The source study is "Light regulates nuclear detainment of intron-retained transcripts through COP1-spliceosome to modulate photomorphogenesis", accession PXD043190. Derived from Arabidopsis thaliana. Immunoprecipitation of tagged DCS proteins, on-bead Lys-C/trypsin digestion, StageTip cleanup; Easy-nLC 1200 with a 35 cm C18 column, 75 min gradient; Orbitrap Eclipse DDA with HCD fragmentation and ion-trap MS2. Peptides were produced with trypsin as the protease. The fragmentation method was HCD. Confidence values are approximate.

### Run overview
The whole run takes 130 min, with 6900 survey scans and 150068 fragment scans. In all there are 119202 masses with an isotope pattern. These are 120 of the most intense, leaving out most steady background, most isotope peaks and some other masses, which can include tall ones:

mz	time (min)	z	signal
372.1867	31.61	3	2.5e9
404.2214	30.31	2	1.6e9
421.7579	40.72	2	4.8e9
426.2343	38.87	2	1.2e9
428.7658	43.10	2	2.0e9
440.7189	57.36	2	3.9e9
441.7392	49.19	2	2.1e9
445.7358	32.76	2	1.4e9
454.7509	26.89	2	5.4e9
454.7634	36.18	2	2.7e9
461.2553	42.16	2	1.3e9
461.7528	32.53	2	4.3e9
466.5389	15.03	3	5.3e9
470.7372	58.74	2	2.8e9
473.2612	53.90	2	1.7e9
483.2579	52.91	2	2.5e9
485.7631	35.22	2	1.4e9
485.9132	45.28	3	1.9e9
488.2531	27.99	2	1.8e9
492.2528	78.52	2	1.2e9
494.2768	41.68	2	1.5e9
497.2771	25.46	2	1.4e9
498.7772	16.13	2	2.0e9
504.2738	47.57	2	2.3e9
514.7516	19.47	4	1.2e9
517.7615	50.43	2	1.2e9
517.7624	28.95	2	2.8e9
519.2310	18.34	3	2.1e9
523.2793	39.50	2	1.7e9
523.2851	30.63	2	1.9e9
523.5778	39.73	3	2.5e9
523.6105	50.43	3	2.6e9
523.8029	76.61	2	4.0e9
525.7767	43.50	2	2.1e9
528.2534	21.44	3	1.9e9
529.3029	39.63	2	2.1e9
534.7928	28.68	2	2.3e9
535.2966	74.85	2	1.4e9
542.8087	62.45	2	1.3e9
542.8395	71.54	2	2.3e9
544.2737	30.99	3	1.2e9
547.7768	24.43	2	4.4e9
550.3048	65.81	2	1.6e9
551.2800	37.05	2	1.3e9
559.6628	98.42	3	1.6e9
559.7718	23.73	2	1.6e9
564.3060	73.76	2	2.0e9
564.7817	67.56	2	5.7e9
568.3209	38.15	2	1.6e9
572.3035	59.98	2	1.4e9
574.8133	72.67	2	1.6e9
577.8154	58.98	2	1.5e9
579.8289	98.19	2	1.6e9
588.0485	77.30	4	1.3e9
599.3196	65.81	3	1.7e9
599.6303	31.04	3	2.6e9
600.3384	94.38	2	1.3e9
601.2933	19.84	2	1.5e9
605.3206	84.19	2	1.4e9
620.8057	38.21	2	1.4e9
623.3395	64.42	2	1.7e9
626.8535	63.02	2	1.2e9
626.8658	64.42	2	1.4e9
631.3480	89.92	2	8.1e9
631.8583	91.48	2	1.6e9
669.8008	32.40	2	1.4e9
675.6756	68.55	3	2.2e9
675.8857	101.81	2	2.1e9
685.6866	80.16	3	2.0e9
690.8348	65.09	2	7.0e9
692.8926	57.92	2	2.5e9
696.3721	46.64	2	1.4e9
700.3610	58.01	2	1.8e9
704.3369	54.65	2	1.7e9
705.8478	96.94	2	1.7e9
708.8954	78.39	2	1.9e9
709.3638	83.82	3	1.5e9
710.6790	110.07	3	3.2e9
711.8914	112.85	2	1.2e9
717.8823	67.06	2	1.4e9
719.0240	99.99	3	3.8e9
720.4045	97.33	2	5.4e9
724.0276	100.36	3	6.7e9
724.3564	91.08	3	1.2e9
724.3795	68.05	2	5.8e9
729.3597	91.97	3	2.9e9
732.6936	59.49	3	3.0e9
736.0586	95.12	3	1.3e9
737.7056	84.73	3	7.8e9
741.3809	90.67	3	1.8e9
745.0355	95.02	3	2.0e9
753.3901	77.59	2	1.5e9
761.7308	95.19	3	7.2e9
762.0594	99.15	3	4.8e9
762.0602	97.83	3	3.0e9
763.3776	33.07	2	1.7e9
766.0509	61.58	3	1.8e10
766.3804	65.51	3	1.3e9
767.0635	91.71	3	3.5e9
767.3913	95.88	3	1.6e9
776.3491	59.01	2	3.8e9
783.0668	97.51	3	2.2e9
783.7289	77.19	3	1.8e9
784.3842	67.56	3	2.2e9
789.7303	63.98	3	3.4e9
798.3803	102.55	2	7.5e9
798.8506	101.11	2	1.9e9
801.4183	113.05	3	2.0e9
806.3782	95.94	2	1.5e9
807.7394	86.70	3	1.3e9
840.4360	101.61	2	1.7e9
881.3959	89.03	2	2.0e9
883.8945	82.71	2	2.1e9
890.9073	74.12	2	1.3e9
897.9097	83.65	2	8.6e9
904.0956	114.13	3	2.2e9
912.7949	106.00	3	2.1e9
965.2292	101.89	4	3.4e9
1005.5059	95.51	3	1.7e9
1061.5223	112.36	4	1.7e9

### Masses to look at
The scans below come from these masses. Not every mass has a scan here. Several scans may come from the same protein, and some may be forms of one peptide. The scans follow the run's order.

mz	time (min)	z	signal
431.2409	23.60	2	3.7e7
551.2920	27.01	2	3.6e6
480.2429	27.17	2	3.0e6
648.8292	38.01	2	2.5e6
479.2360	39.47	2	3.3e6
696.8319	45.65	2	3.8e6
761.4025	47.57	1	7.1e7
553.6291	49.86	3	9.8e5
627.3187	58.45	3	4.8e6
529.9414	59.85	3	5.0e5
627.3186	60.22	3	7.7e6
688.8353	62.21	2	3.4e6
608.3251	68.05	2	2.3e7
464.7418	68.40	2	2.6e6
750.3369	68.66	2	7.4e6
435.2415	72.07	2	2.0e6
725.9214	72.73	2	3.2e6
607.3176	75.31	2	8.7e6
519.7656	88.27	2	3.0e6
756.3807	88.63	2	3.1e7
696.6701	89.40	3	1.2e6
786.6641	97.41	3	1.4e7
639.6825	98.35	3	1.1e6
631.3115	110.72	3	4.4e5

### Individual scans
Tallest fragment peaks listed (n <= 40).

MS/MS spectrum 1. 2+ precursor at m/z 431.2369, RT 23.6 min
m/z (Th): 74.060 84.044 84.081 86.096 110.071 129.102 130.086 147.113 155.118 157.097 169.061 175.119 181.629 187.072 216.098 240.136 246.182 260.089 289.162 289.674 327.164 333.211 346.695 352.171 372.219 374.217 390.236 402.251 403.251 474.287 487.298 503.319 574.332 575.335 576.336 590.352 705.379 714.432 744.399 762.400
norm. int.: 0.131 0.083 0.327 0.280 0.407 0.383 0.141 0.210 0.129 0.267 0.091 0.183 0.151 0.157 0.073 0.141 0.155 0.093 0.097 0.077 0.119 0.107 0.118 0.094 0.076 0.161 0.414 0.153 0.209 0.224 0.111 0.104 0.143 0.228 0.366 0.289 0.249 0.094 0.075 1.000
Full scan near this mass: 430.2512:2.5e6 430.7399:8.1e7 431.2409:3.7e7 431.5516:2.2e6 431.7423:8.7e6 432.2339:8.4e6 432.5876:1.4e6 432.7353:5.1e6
Candidates: {"VGDSIGSVK": 0.99}
Source protein: Putative ion channel POLLUX-like 2 (At5g43745, Q940Y9)
Ions assigned:
m/z 147.113: y_1
m/z 246.182: y_2
m/z 333.211: y_3
m/z 390.236: y_4
m/z 503.319: y_5
m/z 590.352: y_6
m/z 705.379: y_7
m/z 762.400: y_8
m/z 157.097: b_2
m/z 130.086: y_1-NH3
m/z 129.102: a_2
m/z 260.089: internal GDS
m/z 84.081: Imm-K-NH3
m/z 86.096: Imm-L/I

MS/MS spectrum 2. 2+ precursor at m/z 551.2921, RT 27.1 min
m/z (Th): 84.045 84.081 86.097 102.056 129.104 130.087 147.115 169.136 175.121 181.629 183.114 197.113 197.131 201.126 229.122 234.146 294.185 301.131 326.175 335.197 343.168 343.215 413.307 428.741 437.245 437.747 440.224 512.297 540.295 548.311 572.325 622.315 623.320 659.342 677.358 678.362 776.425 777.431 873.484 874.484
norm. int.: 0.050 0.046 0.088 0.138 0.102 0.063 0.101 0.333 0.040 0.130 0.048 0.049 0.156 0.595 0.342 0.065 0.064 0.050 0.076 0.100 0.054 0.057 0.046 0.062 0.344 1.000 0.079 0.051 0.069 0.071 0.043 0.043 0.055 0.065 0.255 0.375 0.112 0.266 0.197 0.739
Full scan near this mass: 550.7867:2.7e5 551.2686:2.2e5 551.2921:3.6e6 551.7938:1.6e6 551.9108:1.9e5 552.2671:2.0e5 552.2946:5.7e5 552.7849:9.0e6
Candidates: {"VEPVENVTSK": 0.99}
Source protein: Putative ion channel POLLUX-like 2 (At5g43745, Q940Y9)
Ions assigned:
m/z 147.115: y_1
m/z 234.146: y_2
m/z 335.197: y_3
m/z 548.311: y_5
m/z 677.358: y_6
m/z 776.425: y_7
m/z 873.484: y_8
m/z 437.245: y_8^2
m/z 229.122: b_2
m/z 326.175: b_3
m/z 129.104: y_1-H2O
m/z 130.087: y_1-NH3
m/z 659.342: y_6-H2O
m/z 201.126: a_2
m/z 343.168: internal VEN
m/z 440.224: internal PVEN
m/z 84.045: Imm-E-H2O
m/z 84.081: Imm-K-NH3
m/z 102.056: Imm-E

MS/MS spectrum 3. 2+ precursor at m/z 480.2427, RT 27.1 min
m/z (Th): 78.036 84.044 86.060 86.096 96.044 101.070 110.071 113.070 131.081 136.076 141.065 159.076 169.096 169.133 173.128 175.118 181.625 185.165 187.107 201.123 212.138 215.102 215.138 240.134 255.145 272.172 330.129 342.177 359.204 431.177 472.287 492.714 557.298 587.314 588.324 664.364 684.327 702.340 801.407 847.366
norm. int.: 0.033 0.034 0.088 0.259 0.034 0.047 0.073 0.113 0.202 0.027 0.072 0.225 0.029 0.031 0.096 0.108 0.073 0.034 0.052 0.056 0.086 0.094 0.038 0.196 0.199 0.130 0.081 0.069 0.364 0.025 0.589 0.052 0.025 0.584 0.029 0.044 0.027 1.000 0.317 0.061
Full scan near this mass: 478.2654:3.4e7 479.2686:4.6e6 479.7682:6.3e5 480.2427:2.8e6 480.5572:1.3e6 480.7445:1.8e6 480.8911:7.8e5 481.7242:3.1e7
Candidates: {"GTVDDISPR": 0.99}
Source protein: Nuclear pore complex protein NUP155 (NUP155, F4HXV6)
Ions assigned:
m/z 175.118: y_1
m/z 272.172: y_2
m/z 359.204: y_3
m/z 472.287: y_4
m/z 587.314: y_5
m/z 702.340: y_6
m/z 801.407: y_7
m/z 159.076: b_2
m/z 255.145: y_2-NH3
m/z 342.177: y_3-NH3
m/z 684.327: y_6-H2O
m/z 141.065: b_2-H2O
m/z 240.134: b_3-H2O
m/z 131.081: a_2
m/z 173.128: internal TV-CO
m/z 187.107: internal VD-CO
m/z 201.123: internal TV
m/z 215.102: internal VD
m/z 330.129: internal VDD
m/z 431.177: internal TVDD
m/z 86.096: Imm-L/I

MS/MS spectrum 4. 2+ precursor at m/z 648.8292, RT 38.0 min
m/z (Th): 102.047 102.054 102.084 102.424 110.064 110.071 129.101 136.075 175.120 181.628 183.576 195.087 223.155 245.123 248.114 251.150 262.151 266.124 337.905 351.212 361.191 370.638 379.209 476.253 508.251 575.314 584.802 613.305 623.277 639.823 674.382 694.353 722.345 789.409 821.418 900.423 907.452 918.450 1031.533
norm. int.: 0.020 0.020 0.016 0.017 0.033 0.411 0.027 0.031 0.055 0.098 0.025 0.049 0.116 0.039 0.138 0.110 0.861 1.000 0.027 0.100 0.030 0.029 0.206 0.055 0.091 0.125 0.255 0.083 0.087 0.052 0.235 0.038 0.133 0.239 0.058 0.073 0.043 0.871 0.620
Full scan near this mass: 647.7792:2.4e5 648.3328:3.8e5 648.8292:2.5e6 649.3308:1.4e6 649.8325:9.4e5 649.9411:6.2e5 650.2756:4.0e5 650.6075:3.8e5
Candidates: {"AGHIEDVVVDSR": 0.99}
Source protein: Glucosamine 6-phosphate N-acetyltransferase (GNA1, Q9LFU9)
Ions assigned:
m/z 175.120: y_1
m/z 262.151: y_2
m/z 575.314: y_5
m/z 674.382: y_6
m/z 789.409: y_7
m/z 918.450: y_8
m/z 1031.533: y_9
m/z 584.802: y_10^2
m/z 266.124: b_3
m/z 379.209: b_4
m/z 508.251: b_5
m/z 623.277: b_6
m/z 722.345: b_7
m/z 821.418: b_8
m/z 245.123: y_2-NH3
m/z 248.114: b_3-H2O
m/z 351.212: a_4
m/z 694.353: a_7
m/z 639.823: prec-H2O^2
m/z 195.087: internal GH
m/z 223.155: internal HI-CO
m/z 251.150: internal HI
m/z 102.054: Imm-E
m/z 110.071: Imm-H

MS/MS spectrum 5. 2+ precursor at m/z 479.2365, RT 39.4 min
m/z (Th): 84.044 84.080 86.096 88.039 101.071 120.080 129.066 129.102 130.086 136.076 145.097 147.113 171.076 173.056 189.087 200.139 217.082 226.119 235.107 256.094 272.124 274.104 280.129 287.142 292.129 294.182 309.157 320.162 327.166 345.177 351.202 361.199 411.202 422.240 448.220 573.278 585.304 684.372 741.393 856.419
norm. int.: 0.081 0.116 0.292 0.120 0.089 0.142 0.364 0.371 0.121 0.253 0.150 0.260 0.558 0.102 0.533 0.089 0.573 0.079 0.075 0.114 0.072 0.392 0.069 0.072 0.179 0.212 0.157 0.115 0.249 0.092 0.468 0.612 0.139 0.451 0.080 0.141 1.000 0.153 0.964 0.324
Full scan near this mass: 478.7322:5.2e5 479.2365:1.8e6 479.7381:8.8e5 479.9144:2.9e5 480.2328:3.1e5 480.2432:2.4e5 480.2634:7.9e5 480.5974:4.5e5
Candidates: {"TDGVYAGFK": 0.99}
Source protein: Nuclear pore complex protein NUP155 (NUP155, F4HXV6)
Ions assigned:
m/z 147.113: y_1
m/z 294.182: y_2
m/z 351.202: y_3
m/z 422.240: y_4
m/z 585.304: y_5
m/z 684.372: y_6
m/z 741.393: y_7
m/z 856.419: y_8
m/z 217.082: b_2
m/z 274.104: b_3
m/z 129.102: y_1-H2O
m/z 130.086: y_1-NH3
m/z 256.094: b_3-H2O
m/z 189.087: a_2
m/z 101.071: internal AG-CO
m/z 129.066: internal AG
m/z 173.056: internal DG
m/z 235.107: internal YA
m/z 272.124: internal DGV
m/z 292.129: internal YAG
m/z 320.162: internal GVY
m/z 84.080: Imm-K-NH3
m/z 88.039: Imm-D
m/z 120.080: Imm-F
m/z 136.076: Imm-Y

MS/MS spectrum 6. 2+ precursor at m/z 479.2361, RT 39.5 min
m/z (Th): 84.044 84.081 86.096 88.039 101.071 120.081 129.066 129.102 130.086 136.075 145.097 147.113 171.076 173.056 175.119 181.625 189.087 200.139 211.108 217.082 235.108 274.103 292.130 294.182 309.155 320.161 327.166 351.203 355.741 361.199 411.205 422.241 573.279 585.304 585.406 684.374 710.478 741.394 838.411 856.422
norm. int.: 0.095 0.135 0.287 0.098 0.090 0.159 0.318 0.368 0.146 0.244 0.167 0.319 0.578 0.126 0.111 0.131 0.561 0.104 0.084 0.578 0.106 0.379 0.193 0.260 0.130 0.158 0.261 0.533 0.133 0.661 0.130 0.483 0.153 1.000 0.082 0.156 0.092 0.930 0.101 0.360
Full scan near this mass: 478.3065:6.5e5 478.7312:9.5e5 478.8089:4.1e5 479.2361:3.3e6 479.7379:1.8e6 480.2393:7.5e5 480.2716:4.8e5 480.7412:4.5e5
The same precursor as scan 5 and at about the same time. The peaks in common include that scan's y_1, y_2, y_3, y_4, y_5, y_6, y_7 and y_8.
Candidates: {"TDGVYAGFK": 0.99}
Source protein: Nuclear pore complex protein NUP155 (NUP155, F4HXV6)
Ions assigned:
m/z 147.113: y_1
m/z 294.182: y_2
m/z 351.203: y_3
m/z 422.241: y_4
m/z 585.304: y_5
m/z 684.374: y_6
m/z 741.394: y_7
m/z 856.422: y_8
m/z 217.082: b_2
m/z 274.103: b_3
m/z 129.102: y_1-H2O
m/z 130.086: y_1-NH3
m/z 838.411: y_8-H2O
m/z 189.087: a_2
m/z 101.071: internal AG-CO
m/z 129.066: internal AG
m/z 173.056: internal DG
m/z 235.108: internal YA
m/z 292.130: internal YAG
m/z 320.161: internal GVY
m/z 84.081: Imm-K-NH3
m/z 88.039: Imm-D
m/z 120.081: Imm-F
m/z 136.075: Imm-Y

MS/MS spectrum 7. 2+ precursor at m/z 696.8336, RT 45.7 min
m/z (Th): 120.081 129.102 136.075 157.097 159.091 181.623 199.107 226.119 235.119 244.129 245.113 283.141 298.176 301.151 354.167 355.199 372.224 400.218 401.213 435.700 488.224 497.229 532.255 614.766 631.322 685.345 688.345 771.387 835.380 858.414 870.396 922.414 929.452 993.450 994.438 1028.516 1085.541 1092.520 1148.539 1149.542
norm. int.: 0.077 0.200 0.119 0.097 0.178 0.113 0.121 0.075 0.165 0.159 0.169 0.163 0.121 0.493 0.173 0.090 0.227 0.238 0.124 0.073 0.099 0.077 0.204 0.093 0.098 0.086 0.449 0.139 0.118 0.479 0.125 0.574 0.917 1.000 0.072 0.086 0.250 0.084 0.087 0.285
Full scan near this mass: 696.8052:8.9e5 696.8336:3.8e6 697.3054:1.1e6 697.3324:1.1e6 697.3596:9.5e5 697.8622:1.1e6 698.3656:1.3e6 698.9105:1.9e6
Candidates: {"SGVGVASM[+15.9949]GVMRPE": 0.99}
Source protein: V-type proton ATPase subunit c2 (VHA-c2, P59228) (or a close relative)
Ions assigned:
m/z 245.113: y_2
m/z 401.213: y_3
m/z 532.255: y_4
m/z 631.322: y_5
m/z 688.345: y_6
m/z 835.380: y_7
m/z 922.414: y_8
m/z 993.450: y_9
m/z 497.229: y_9^2
m/z 1092.520: y_10
m/z 1149.542: y_11
m/z 244.129: b_3
m/z 301.151: b_4
m/z 400.218: b_5
m/z 771.387: y_7-CH4SO
m/z 858.414: y_8-CH4SO
m/z 929.452: y_9-CH4SO
m/z 488.224: y_9-H2O^2
m/z 1028.516: y_10-CH4SO
m/z 1085.541: y_11-CH4SO
m/z 226.119: b_3-H2O
m/z 283.141: b_4-H2O
m/z 372.224: a_5
m/z 129.102: internal GV-CO
m/z 157.097: internal GV

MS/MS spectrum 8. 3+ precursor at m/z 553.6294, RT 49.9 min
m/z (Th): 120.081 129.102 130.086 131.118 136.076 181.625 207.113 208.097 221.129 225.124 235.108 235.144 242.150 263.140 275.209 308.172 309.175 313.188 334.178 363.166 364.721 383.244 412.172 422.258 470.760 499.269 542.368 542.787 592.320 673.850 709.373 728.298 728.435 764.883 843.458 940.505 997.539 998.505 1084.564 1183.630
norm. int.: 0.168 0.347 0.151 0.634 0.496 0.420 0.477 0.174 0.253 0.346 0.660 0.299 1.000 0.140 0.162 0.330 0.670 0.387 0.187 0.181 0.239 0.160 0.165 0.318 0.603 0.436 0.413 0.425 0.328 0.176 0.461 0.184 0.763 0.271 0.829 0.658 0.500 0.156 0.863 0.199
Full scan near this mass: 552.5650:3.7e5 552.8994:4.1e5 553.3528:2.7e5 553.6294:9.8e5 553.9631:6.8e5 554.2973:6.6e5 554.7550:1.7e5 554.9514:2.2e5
Candidates: {"LQAYVSGPN[+0.9840]GEGPLKK": 0.99}
Source protein: Nuclear pore complex protein NUP155 (NUP155, F4HXV6)
Ions assigned:
m/z 275.209: y_2
m/z 542.368: y_5
m/z 728.435: y_7
m/z 364.721: y_7^2
m/z 843.458: y_8
m/z 940.505: y_9
m/z 470.760: y_9^2
m/z 997.539: y_10
m/z 499.269: y_10^2
m/z 1084.564: y_11
m/z 542.787: y_11^2
m/z 1183.630: y_12
m/z 592.320: y_12^2
m/z 673.850: y_13^2
m/z 709.373: y_14^2
m/z 242.150: b_2
m/z 313.188: b_3
m/z 129.102: y_1-H2O
m/z 130.086: y_1-NH3
m/z 764.883: y_15-NH3^2
m/z 225.124: b_2-NH3
m/z 207.113: internal AY-CO
m/z 235.108: internal AY
m/z 235.144: internal YV-CO
m/z 263.140: internal YV
m/z 334.178: internal AYV
m/z 363.166: internal QAY
m/z 136.076: Imm-Y

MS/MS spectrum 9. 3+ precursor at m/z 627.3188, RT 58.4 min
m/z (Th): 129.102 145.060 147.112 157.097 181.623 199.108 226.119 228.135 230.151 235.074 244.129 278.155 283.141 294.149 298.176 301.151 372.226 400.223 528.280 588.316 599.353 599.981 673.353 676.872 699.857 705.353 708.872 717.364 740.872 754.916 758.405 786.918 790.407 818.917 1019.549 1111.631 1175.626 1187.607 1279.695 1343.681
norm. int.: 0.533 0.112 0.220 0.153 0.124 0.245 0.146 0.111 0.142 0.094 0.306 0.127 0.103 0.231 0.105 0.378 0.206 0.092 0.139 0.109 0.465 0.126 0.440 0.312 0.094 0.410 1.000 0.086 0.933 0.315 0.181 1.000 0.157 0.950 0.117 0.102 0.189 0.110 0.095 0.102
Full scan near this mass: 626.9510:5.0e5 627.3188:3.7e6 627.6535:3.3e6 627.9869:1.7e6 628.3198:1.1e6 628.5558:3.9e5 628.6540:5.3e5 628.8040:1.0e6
Relative to scan 7, this peptide measures about 487.28 Da heavier. The peaks in common include scan 7's b_3, b_4 and b_5. Moved by the same mass, divided by the ion's charge: scan 7's y_4 to 1019.549 (y_8 here), y_6 to 1175.626 (y_10 here), y_9^2 to 740.872 (y_13^2 here).
Candidates: {"SGVGVASM[+15.9949]GVMRPELVM[+15.9949]K": 0.65, "SGVGVASM[+15.9949]GVM[+15.9949]RPELVMK": 0.30}
Localization is not certain.
Source protein: V-type proton ATPase subunit c2 (VHA-c2, P59228) (or a close relative)
Ions assigned (best match):
m/z 147.112: y_1
m/z 294.149: y_2
m/z 1019.549: y_8
m/z 1175.626: y_10
m/z 588.316: y_10^2
m/z 705.353: y_12^2
m/z 740.872: y_13^2
m/z 790.407: y_14^2
m/z 818.917: y_15^2
m/z 145.060: b_2
m/z 244.129: b_3
m/z 301.151: b_4
m/z 400.223: b_5
m/z 129.102: y_1-H2O
m/z 230.151: y_2-CH4SO
m/z 1111.631: y_10-CH4SO
m/z 673.353: y_12-CH4SO^2
m/z 708.872: y_13-CH4SO^2
m/z 758.405: y_14-CH4SO^2
m/z 786.918: y_15-CH4SO^2
m/z 226.119: b_3-H2O
m/z 283.141: b_4-H2O
m/z 372.226: a_5
m/z 157.097: internal GV
m/z 228.135: internal GVA
m/z 235.074: internal SM[+15.9949]

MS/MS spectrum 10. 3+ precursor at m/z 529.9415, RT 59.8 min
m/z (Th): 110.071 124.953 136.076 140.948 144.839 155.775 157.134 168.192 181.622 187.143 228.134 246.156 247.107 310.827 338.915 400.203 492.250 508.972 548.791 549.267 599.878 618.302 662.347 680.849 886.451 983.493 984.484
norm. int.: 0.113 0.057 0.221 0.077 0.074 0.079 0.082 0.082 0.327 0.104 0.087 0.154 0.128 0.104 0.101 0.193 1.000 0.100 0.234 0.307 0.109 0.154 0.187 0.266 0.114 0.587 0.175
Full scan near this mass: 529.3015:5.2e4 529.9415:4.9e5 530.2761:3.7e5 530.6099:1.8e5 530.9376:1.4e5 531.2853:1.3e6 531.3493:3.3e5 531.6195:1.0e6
Candidates: {"GGIYTLPSHLSSEAR": 0.99}
Source protein: SNF1-related protein kinase catalytic subunit alpha KIN11 (KIN11, P92958)
Ions assigned:
m/z 246.156: y_2
m/z 549.267: y_5
m/z 662.347: y_6
m/z 400.203: y_7^2
m/z 886.451: y_8
m/z 983.493: y_9
m/z 548.791: y_10^2
m/z 680.849: y_12^2
m/z 228.134: b_3
m/z 492.250: b_5
m/z 110.071: Imm-H
m/z 136.076: Imm-Y

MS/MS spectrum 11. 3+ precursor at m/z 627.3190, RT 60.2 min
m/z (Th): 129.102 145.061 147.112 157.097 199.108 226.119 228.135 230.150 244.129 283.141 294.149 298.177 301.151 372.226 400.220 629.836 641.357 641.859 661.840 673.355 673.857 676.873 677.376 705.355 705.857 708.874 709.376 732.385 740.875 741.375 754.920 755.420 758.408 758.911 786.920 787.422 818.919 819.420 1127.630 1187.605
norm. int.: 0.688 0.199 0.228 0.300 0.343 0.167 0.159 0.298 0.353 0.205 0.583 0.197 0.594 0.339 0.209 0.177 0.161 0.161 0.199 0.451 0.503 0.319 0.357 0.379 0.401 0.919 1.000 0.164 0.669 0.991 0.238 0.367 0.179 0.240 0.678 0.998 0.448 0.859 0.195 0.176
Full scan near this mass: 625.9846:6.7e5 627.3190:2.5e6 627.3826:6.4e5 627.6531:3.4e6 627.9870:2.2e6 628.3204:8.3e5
Compared with scan 7, the neutral mass is about 487.28 Da heavier. The peaks in common include that scan's b_3, b_4 and b_5. Moved by the same mass, divided by the ion's charge: that scan's y_2 to 732.385 (y_6 here), y_9^2 to 740.875 (y_13^2 here).
Candidates: {"SGVGVASM[+15.9949]GVMRPELVM[+15.9949]K": 0.60, "SGVGVASMGVM[+15.9949]RPELVM[+15.9949]K": 0.35}
Localization is not certain.
Source protein: V-type proton ATPase subunit c2 (VHA-c2, P59228) (or a close relative)
Ions assigned (best match):
m/z 147.112: y_1
m/z 294.149: y_2
m/z 732.385: y_6
m/z 661.840: y_11^2
m/z 705.355: y_12^2
m/z 740.875: y_13^2
m/z 818.919: y_15^2
m/z 145.061: b_2
m/z 244.129: b_3
m/z 301.151: b_4
m/z 400.220: b_5
m/z 129.102: y_1-H2O
m/z 230.150: y_2-CH4SO
m/z 629.836: y_11-CH4SO^2
m/z 673.355: y_12-CH4SO^2
m/z 708.874: y_13-CH4SO^2
m/z 786.920: y_15-CH4SO^2
m/z 226.119: b_3-H2O
m/z 283.141: b_4-H2O
m/z 372.226: a_5
m/z 228.135: internal GVA
m/z 673.857: y_12-CH4SO^2 M+1
m/z 705.857: y_12^2 M+1
m/z 709.376: y_13-CH4SO^2 M+1
m/z 741.375: y_13^2 M+1
m/z 787.422: y_15-CH4SO^2 M+1
m/z 819.420: y_15^2 M+1

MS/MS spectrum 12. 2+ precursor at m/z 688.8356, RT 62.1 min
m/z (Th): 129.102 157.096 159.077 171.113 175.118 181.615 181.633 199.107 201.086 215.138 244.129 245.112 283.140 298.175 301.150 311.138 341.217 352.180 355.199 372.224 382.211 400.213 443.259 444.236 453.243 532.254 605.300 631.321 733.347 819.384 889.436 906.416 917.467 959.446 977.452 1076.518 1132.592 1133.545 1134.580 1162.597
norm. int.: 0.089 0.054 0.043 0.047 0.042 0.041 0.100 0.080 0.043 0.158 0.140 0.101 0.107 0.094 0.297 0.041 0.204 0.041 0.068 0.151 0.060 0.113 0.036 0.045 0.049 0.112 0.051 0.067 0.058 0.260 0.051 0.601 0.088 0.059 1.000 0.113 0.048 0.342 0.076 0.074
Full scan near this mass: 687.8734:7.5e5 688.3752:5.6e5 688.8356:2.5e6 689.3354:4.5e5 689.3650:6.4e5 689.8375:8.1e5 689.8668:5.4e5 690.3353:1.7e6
Relative to scan 7, the neutral mass is about 16.00 Da lighter. The peaks in common include that scan's b_3, b_4, y_2, y_4 and y_5. Shifted by that mass: that scan's y_7 to 819.384, y_8 to 906.416, y_9 to 977.452, y_10 to 1076.518, y_11 to 1133.545.
Candidates: {"SGVGVASMGVMRPE": 0.99}
Source protein: V-type proton ATPase subunit c2 (VHA-c2, P59228) (or a close relative)
Ions assigned:
m/z 245.112: y_2
m/z 532.254: y_4
m/z 631.321: y_5
m/z 819.384: y_7
m/z 906.416: y_8
m/z 977.452: y_9
m/z 1076.518: y_10
m/z 1133.545: y_11
m/z 244.129: b_3
m/z 301.150: b_4
m/z 959.446: y_9-H2O
m/z 283.140: b_4-H2O
m/z 382.211: b_5-H2O
m/z 453.243: b_6-H2O
m/z 129.102: internal GV-CO
m/z 157.096: internal GV
m/z 159.077: internal AS
m/z 171.113: internal VA
m/z 444.236: internal GVMR

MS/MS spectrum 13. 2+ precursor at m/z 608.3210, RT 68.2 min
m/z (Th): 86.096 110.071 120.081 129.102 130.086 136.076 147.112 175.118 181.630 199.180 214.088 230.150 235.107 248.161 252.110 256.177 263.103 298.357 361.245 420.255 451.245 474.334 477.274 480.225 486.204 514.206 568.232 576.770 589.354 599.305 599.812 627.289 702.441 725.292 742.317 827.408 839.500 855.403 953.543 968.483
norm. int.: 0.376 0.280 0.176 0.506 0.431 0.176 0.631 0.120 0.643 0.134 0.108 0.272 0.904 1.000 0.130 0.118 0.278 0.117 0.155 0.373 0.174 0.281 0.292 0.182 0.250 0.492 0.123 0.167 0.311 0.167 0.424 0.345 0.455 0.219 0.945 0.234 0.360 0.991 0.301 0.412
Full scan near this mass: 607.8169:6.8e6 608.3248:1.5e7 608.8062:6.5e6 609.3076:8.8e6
Candidates: {"DFNHIDILTK": 0.99}
Source protein: Putative ion channel POLLUX-like 2 (At5g43745, Q940Y9)
Ions assigned:
m/z 147.112: y_1
m/z 248.161: y_2
m/z 361.245: y_3
m/z 474.334: y_4
m/z 589.354: y_5
m/z 702.441: y_6
m/z 839.500: y_7
m/z 420.255: y_7^2
m/z 953.543: y_8
m/z 477.274: y_8^2
m/z 263.103: b_2
m/z 514.206: b_4
m/z 627.289: b_5
m/z 742.317: b_6
m/z 855.403: b_7
m/z 968.483: b_8
m/z 129.102: y_1-H2O
m/z 130.086: y_1-NH3
m/z 230.150: y_2-H2O
m/z 725.292: b_6-NH3
m/z 235.107: a_2
m/z 827.408: a_7
m/z 599.812: prec-NH3^2
m/z 252.110: internal NH
m/z 86.096: Imm-L/I
m/z 110.071: Imm-H
m/z 120.081: Imm-F

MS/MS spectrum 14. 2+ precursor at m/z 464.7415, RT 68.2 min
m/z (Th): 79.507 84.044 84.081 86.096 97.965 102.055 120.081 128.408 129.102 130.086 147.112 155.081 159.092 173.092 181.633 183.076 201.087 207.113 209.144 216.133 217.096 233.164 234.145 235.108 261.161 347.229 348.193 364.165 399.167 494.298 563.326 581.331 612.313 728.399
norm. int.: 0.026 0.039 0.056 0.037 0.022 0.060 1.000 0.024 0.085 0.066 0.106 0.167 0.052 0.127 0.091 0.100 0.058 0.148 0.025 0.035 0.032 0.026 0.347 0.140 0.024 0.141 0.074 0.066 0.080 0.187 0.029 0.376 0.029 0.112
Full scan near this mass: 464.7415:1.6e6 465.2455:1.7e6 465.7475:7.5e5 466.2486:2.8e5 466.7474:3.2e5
Candidates: {"EAFSFLSK": 0.99}
Source protein: Nuclear pore complex protein NUP155 (NUP155, F4HXV6)
Ions assigned:
m/z 147.112: y_1
m/z 234.145: y_2
m/z 347.229: y_3
m/z 494.298: y_4
m/z 581.331: y_5
m/z 728.399: y_6
m/z 201.087: b_2
m/z 129.102: y_1-H2O
m/z 130.086: y_1-NH3
m/z 216.133: y_2-H2O
m/z 563.326: y_5-H2O
m/z 183.076: b_2-H2O
m/z 102.055: a_1
m/z 173.092: a_2
m/z 207.113: internal FS-CO
m/z 217.096: internal FS-H2O
m/z 233.164: internal FL-CO
m/z 235.108: internal FS
m/z 261.161: internal FL
m/z 348.193: internal SFL
m/z 84.044: Imm-E-H2O
m/z 84.081: Imm-K-NH3
m/z 86.096: Imm-L/I
m/z 120.081: Imm-F

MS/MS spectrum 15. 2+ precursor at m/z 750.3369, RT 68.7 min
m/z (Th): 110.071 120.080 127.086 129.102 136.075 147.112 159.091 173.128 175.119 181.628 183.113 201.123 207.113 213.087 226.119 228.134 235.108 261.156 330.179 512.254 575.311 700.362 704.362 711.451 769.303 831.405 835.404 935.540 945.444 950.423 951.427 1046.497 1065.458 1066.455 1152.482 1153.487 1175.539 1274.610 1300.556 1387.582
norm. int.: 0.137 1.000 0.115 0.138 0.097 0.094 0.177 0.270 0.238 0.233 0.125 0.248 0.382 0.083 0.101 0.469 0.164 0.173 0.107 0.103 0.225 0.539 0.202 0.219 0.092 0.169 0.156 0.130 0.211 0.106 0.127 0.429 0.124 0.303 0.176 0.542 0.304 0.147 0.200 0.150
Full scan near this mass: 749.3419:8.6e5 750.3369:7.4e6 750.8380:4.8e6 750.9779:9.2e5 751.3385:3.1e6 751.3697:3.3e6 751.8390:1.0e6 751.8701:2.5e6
Candidates: {"LSFSDDMESNLNK": 0.99}
Source protein: Plastidial pyruvate kinase 1, chloroplastic (PKP1, Q9LIK0)
Ions assigned:
m/z 147.112: y_1
m/z 261.156: y_2
m/z 575.311: y_5
m/z 704.362: y_6
m/z 835.404: y_7
m/z 950.423: y_8
m/z 1065.458: y_9
m/z 1152.482: y_10
m/z 201.123: b_2
m/z 129.102: y_1-H2O
m/z 183.113: b_2-H2O
m/z 330.179: b_3-H2O
m/z 173.128: a_2
m/z 120.080: Imm-F
m/z 951.427: y_8 M+1

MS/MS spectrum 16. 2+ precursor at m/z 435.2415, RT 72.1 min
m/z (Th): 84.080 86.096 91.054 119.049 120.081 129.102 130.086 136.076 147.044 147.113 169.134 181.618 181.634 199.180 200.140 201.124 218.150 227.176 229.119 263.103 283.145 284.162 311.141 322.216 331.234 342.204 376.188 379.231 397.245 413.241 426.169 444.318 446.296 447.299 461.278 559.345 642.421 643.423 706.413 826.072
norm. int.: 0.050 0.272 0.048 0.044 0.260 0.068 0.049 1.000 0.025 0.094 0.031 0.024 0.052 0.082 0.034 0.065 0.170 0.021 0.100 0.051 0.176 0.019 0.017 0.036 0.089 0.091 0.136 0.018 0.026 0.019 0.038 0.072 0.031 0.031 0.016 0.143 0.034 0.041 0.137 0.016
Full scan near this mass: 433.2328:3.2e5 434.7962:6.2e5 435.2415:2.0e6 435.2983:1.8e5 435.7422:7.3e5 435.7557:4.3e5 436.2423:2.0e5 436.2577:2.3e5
Candidates: {"YFDLLAK": 0.99}
Source protein: Nuclear pore complex protein NUP155 (NUP155, F4HXV6)
Ions assigned:
m/z 147.113: y_1
m/z 218.150: y_2
m/z 331.234: y_3
m/z 444.318: y_4
m/z 559.345: y_5
m/z 706.413: y_6
m/z 311.141: b_2
m/z 426.169: b_3
m/z 129.102: y_1-H2O
m/z 130.086: y_1-NH3
m/z 200.140: y_2-H2O
m/z 201.124: y_2-NH3
m/z 283.145: a_2
m/z 199.180: internal LL-CO
m/z 227.176: internal LL
m/z 229.119: internal DL
m/z 263.103: internal FD
m/z 342.204: internal DLL
m/z 376.188: internal FDL
m/z 413.241: internal DLLA
m/z 84.080: Imm-K-NH3
m/z 86.096: Imm-L/I
m/z 120.081: Imm-F
m/z 136.076: Imm-Y

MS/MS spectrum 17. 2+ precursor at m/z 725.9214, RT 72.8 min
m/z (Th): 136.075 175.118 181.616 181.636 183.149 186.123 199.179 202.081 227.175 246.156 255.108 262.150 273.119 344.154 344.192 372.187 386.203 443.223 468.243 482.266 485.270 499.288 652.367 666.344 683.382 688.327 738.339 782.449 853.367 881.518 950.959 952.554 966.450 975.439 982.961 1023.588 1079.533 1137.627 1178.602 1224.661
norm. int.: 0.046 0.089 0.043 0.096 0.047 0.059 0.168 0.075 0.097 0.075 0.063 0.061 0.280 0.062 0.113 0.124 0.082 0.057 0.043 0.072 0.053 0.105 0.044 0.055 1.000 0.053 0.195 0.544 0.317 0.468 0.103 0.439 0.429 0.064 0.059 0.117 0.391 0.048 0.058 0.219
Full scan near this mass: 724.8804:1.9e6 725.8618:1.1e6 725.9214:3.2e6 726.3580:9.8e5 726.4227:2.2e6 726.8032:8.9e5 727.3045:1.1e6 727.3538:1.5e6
Candidates: {"LLSNAAVVPSPNLR": 0.99}
Source protein: Nuclear pore complex protein NUP155 (NUP155, F4HXV6)
Ions assigned:
m/z 175.118: y_1
m/z 683.382: y_6
m/z 782.449: y_7
m/z 881.518: y_8
m/z 1023.588: y_10
m/z 1137.627: y_11
m/z 1224.661: y_12
m/z 227.175: b_2
m/z 499.288: b_5
m/z 952.554: b_10
m/z 482.266: b_5-NH3
m/z 652.367: b_7-NH3
m/z 199.179: a_2
m/z 202.081: internal SN
m/z 255.108: internal SNA-H2O
m/z 273.119: internal SNA
m/z 344.154: internal SNAA
m/z 386.203: internal LSNA

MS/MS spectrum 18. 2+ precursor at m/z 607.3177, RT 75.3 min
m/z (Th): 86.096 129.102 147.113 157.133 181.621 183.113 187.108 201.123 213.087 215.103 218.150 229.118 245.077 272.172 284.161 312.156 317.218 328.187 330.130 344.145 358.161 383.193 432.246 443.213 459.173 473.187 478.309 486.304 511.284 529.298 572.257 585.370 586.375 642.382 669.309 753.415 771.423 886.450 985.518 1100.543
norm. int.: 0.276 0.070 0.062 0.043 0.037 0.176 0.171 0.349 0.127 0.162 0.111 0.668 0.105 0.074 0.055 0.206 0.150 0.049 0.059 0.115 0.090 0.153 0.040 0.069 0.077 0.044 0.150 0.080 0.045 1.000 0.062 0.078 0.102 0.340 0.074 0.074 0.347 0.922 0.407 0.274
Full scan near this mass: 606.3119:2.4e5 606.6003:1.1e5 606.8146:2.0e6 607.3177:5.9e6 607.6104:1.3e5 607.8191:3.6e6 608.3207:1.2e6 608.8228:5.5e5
Candidates: {"LDVDELPDVAK": 0.99}
Source protein: Thioredoxin H2 (TRX2, Q38879)
Ions assigned:
m/z 147.113: y_1
m/z 218.150: y_2
m/z 317.218: y_3
m/z 432.246: y_4
m/z 529.298: y_5
m/z 642.382: y_6
m/z 771.423: y_7
m/z 886.450: y_8
m/z 985.518: y_9
m/z 1100.543: y_10
m/z 229.118: b_2
m/z 328.187: b_3
m/z 443.213: b_4
m/z 572.257: b_5
m/z 129.102: y_1-H2O
m/z 511.284: y_5-H2O
m/z 753.415: y_7-H2O
m/z 201.123: a_2
m/z 187.108: internal DV-CO
m/z 213.087: internal PD
m/z 215.103: internal DV
m/z 245.077: internal DE
m/z 312.156: internal PDV
m/z 330.130: internal DVD
m/z 344.145: internal VDE
m/z 358.161: internal DEL
m/z 383.193: internal PDVA
m/z 459.173: internal DVDE
m/z 86.096: Imm-L/I

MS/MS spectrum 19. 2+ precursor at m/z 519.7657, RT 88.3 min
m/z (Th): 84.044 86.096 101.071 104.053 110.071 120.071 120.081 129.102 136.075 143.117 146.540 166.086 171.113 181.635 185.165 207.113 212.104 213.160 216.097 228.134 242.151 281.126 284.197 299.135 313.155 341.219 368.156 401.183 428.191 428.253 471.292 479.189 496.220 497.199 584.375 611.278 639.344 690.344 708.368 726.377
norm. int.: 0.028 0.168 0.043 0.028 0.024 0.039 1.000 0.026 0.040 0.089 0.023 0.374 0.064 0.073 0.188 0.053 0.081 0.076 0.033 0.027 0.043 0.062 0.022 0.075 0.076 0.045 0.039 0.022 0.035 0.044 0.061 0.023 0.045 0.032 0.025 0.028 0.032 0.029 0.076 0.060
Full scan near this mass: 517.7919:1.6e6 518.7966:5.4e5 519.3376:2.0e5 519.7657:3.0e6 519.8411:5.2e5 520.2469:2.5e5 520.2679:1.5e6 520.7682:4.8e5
Candidates: {"LVQSPNSFF": 0.99}
Source protein: Small ribosomal subunit protein eS27z (RPS27A, O64650) (or a close relative)
Ions assigned:
m/z 166.086: y_1
m/z 313.155: y_2
m/z 611.278: y_5
m/z 213.160: b_2
m/z 341.219: b_3
m/z 428.253: b_4
m/z 639.344: b_6
m/z 726.377: b_7
m/z 496.220: y_4-H2O
m/z 497.199: y_4-NH3
m/z 708.368: b_7-H2O
m/z 185.165: a_2
m/z 212.104: internal PN
m/z 216.097: internal QS
m/z 228.134: internal VQ
m/z 281.126: internal SPN-H2O
m/z 299.135: internal SPN
m/z 84.044: Imm-Q-NH3
m/z 86.096: Imm-L/I
m/z 101.071: Imm-Q
m/z 120.081: Imm-F

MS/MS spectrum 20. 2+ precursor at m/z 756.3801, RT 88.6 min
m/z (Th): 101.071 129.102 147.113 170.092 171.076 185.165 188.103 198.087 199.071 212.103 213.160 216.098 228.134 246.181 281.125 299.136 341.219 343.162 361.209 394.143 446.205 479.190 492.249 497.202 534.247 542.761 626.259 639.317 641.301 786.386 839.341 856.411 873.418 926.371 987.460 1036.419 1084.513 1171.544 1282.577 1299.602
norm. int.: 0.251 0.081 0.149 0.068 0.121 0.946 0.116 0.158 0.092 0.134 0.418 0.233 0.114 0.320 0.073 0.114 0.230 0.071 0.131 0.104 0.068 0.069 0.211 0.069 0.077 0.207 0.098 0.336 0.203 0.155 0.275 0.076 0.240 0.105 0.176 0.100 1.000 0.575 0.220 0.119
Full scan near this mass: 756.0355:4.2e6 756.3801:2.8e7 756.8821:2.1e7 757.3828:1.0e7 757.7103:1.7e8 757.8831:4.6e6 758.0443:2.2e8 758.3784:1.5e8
Against scan 19, the neutral mass is about 473.23 Da heavier. The peaks in common include scan 19's b_2 and b_3. Shifted by that mass: scan 19's y_1 to 639.317 (y_5 here), y_2 to 786.386 (y_6 here), y_5 to 1084.513 (y_9 here).
Candidates: {"LVQSPNSFFMDVK": 0.99}
Source protein: Small ribosomal subunit protein eS27z (RPS27A, O64650) (or a close relative)
Ions assigned:
m/z 147.113: y_1
m/z 246.181: y_2
m/z 361.209: y_3
m/z 492.249: y_4
m/z 639.317: y_5
m/z 786.386: y_6
m/z 873.418: y_7
m/z 987.460: y_8
m/z 1084.513: y_9
m/z 542.761: y_9^2
m/z 1171.544: y_10
m/z 1299.602: y_11
m/z 213.160: b_2
m/z 341.219: b_3
m/z 129.102: y_1-H2O
m/z 534.247: y_9-NH3^2
m/z 1282.577: y_11-NH3
m/z 641.301: y_11-H2O^2
m/z 185.165: a_2
m/z 188.103: internal QS-CO
m/z 198.087: internal QS-H2O
m/z 212.103: internal PN
m/z 216.098: internal QS
m/z 228.134: internal VQ
m/z 281.125: internal SPN-H2O
m/z 299.136: internal SPN
m/z 394.143: internal FMD
m/z 446.205: internal PNSF
m/z 101.071: Imm-Q

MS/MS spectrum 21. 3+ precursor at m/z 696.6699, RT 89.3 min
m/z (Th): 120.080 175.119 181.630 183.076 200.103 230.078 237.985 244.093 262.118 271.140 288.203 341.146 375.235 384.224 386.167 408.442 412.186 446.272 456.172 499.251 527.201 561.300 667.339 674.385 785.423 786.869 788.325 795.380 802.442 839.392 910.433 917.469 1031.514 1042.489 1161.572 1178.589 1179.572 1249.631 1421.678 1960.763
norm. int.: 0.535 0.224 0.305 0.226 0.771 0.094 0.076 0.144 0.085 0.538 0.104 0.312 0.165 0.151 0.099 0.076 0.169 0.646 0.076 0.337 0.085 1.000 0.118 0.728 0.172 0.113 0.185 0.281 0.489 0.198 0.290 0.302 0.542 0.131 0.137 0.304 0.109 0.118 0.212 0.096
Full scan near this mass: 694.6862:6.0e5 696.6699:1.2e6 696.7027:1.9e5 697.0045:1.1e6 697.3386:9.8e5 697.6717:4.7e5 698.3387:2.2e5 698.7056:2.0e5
Candidates: {"AQALDPAGDAFNDQLDASIR": 0.99}
Source protein: Nuclear pore complex protein NUP155 (NUP155, F4HXV6)
Ions assigned:
m/z 175.119: y_1
m/z 288.203: y_2
m/z 375.235: y_3
m/z 446.272: y_4
m/z 561.300: y_5
m/z 674.385: y_6
m/z 802.442: y_7
m/z 917.469: y_8
m/z 1031.514: y_9
m/z 1178.589: y_10
m/z 1421.678: y_13
m/z 795.380: y_15^2
m/z 200.103: b_2
m/z 271.140: b_3
m/z 384.224: b_4
m/z 499.251: b_5
m/z 667.339: b_7
m/z 839.392: b_9
m/z 910.433: b_10
m/z 785.423: y_7-NH3
m/z 786.869: y_15-NH3^2
m/z 183.076: b_2-NH3
m/z 230.078: internal ND
m/z 244.093: internal DQ
m/z 262.118: internal FN
m/z 341.146: internal DPAG
m/z 412.186: internal PAGDA
m/z 120.080: Imm-F

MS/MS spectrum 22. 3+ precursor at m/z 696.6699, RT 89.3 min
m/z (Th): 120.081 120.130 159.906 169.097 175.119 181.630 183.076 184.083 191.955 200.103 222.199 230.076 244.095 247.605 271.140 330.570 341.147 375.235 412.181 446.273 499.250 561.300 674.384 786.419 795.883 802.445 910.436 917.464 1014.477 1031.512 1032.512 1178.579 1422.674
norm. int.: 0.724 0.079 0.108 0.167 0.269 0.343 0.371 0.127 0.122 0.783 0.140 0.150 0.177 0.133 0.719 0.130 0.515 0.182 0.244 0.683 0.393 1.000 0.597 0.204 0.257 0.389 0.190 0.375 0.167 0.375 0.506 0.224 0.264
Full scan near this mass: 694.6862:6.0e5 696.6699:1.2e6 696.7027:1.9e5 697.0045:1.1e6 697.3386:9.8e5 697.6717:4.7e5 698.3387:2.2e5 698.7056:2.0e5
Same precursor as scan 21 and at about the same time. The peaks in common include that scan's y_3, y_4, y_5, y_6, y_7, y_8, y_9 and y_10.
Candidates: {"AQALDPAGDAFNDQLDASIR": 0.99}
Source protein: Nuclear pore complex protein NUP155 (NUP155, F4HXV6)
Ions assigned:
m/z 175.119: y_1
m/z 375.235: y_3
m/z 446.273: y_4
m/z 561.300: y_5
m/z 674.384: y_6
m/z 802.445: y_7
m/z 917.464: y_8
m/z 1031.512: y_9
m/z 1178.579: y_10
m/z 200.103: b_2
m/z 271.140: b_3
m/z 499.250: b_5
m/z 910.436: b_10
m/z 1014.477: y_9-NH3
m/z 183.076: b_2-NH3
m/z 169.097: internal PA
m/z 230.076: internal ND
m/z 244.095: internal DQ
m/z 341.147: internal DPAG
m/z 412.181: internal PAGDA
m/z 120.081: Imm-F

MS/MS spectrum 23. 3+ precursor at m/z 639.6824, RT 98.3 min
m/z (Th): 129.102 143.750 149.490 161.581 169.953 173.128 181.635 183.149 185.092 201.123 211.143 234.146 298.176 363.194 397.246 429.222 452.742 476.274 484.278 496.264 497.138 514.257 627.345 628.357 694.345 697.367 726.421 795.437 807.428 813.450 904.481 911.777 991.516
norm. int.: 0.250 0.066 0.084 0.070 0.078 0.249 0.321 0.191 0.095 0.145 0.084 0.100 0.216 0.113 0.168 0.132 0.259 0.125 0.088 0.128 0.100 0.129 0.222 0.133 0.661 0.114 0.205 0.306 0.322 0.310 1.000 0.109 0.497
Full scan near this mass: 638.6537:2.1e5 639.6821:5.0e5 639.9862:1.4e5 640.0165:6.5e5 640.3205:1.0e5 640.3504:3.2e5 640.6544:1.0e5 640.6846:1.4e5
Candidates: {"SNKPSIVSISPLSMLESK": 0.99}
Source protein: Nuclear pore complex protein NUP155 (NUP155, F4HXV6)
Ions assigned:
m/z 234.146: y_2
m/z 363.194: y_3
m/z 476.274: y_4
m/z 694.345: y_6
m/z 807.428: y_7
m/z 904.481: y_8
m/z 452.742: y_8^2
m/z 991.516: y_9
m/z 496.264: y_9^2
m/z 514.257: b_5
m/z 627.345: b_6
m/z 726.421: b_7
m/z 813.450: b_8
m/z 129.102: y_1-H2O
m/z 795.437: b_8-H2O
m/z 173.128: internal SI-CO
m/z 183.149: internal PL-CO
m/z 185.092: internal PS
m/z 201.123: internal SI
m/z 211.143: internal PL
m/z 298.176: internal PSI
m/z 397.246: internal PSIV
m/z 484.278: internal PSIVS

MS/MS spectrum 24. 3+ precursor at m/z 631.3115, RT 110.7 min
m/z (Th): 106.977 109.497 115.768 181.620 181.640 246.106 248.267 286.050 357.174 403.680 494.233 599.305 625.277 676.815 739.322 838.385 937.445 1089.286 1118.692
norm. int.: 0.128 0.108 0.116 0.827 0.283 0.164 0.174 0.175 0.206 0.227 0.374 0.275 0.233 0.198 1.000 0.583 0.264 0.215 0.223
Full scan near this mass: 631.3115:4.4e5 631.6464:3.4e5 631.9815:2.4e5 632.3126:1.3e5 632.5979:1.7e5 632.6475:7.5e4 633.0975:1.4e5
Candidates: {"INEEIVQEVVNMGFDR": 0.90}
Source protein: SNF1-related protein kinase catalytic subunit alpha KIN11 (KIN11, P92958)
Ions assigned:
m/z 494.233: y_4
m/z 625.277: y_5
m/z 739.322: y_6
m/z 838.385: y_7
m/z 937.445: y_8
m/z 357.174: b_3
m/z 599.305: b_5

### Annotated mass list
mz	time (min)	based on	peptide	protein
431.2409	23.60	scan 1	VGDSIGSVK	At5g43745
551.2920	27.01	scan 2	VEPVENVTSK	At5g43745
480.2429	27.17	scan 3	GTVDDISPR	NUP155
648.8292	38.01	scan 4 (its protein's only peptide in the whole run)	AGHIEDVVVDSR	GNA1 (rests on one peptide)
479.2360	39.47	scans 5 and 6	TDGVYAGFK	NUP155
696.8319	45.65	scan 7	SGVGVASM[+15.9949]GVMRPE	VHA-c2 (or a close relative)
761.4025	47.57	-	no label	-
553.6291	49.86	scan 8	LQAYVSGPN[+0.9840]GEGPLKK	NUP155
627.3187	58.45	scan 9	SGVGVASM[+15.9949]GVMRPELVM[+15.9949]K (site uncertain)	VHA-c2 (or a close relative)
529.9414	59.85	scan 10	GGIYTLPSHLSSEAR	KIN11
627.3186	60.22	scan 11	SGVGVASM[+15.9949]GVMRPELVM[+15.9949]K (site uncertain)	VHA-c2 (or a close relative)
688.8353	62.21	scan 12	SGVGVASMGVMRPE	VHA-c2 (or a close relative)
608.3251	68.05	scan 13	DFNHIDILTK	At5g43745
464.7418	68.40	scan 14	EAFSFLSK	NUP155
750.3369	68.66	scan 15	LSFSDDMESNLNK	PKP1
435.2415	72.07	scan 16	YFDLLAK	NUP155
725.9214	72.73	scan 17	LLSNAAVVPSPNLR	NUP155
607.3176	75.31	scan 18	LDVDELPDVAK	TRX2
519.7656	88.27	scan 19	LVQSPNSFF	RPS27A (or a close relative)
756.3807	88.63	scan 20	LVQSPNSFFMDVK	RPS27A (or a close relative)
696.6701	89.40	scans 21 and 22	AQALDPAGDAFNDQLDASIR	NUP155
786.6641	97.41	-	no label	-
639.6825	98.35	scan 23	SNKPSIVSISPLSMLESK	NUP155
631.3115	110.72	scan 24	INEEIVQEVVNMGFDR	KIN11

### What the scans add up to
- Scans 1, 2 and 13: 3 peptides of Putative ion channel POLLUX-like 2 (At5g43745, Q940Y9). These scans cover residues 322-331, 407-416 and 598-606 of its 817 residues.
- Scans 3, 5, 6, 8, 14, 16, 17, 21, 22 and 23: 8 peptides of Nuclear pore complex protein NUP155 (NUP155, F4HXV6). These scans cover residues 276-291, 317-334, 863-871, 912-919, 950-969, 1087-1093, 1356-1369 and 1444-1452 of its 1464 residues.
- Scans 7, 9, 11 and 12: 2 peptides of V-type proton ATPase subunit c2 (VHA-c2, P59228). These scans cover residues 37-54 of its 165 residues. Each could also come from a close relative.
- Scans 10 and 24: 2 peptides of SNF1-related protein kinase catalytic subunit alpha KIN11 (KIN11, P92958). These scans cover residues 232-246 and 294-309 of its 512 residues.
- Scans 19 and 20: 2 peptides of Small ribosomal subunit protein eS27z (RPS27A, O64650). These scans cover residues 26-38 of its 84 residues. Each could also come from a close relative.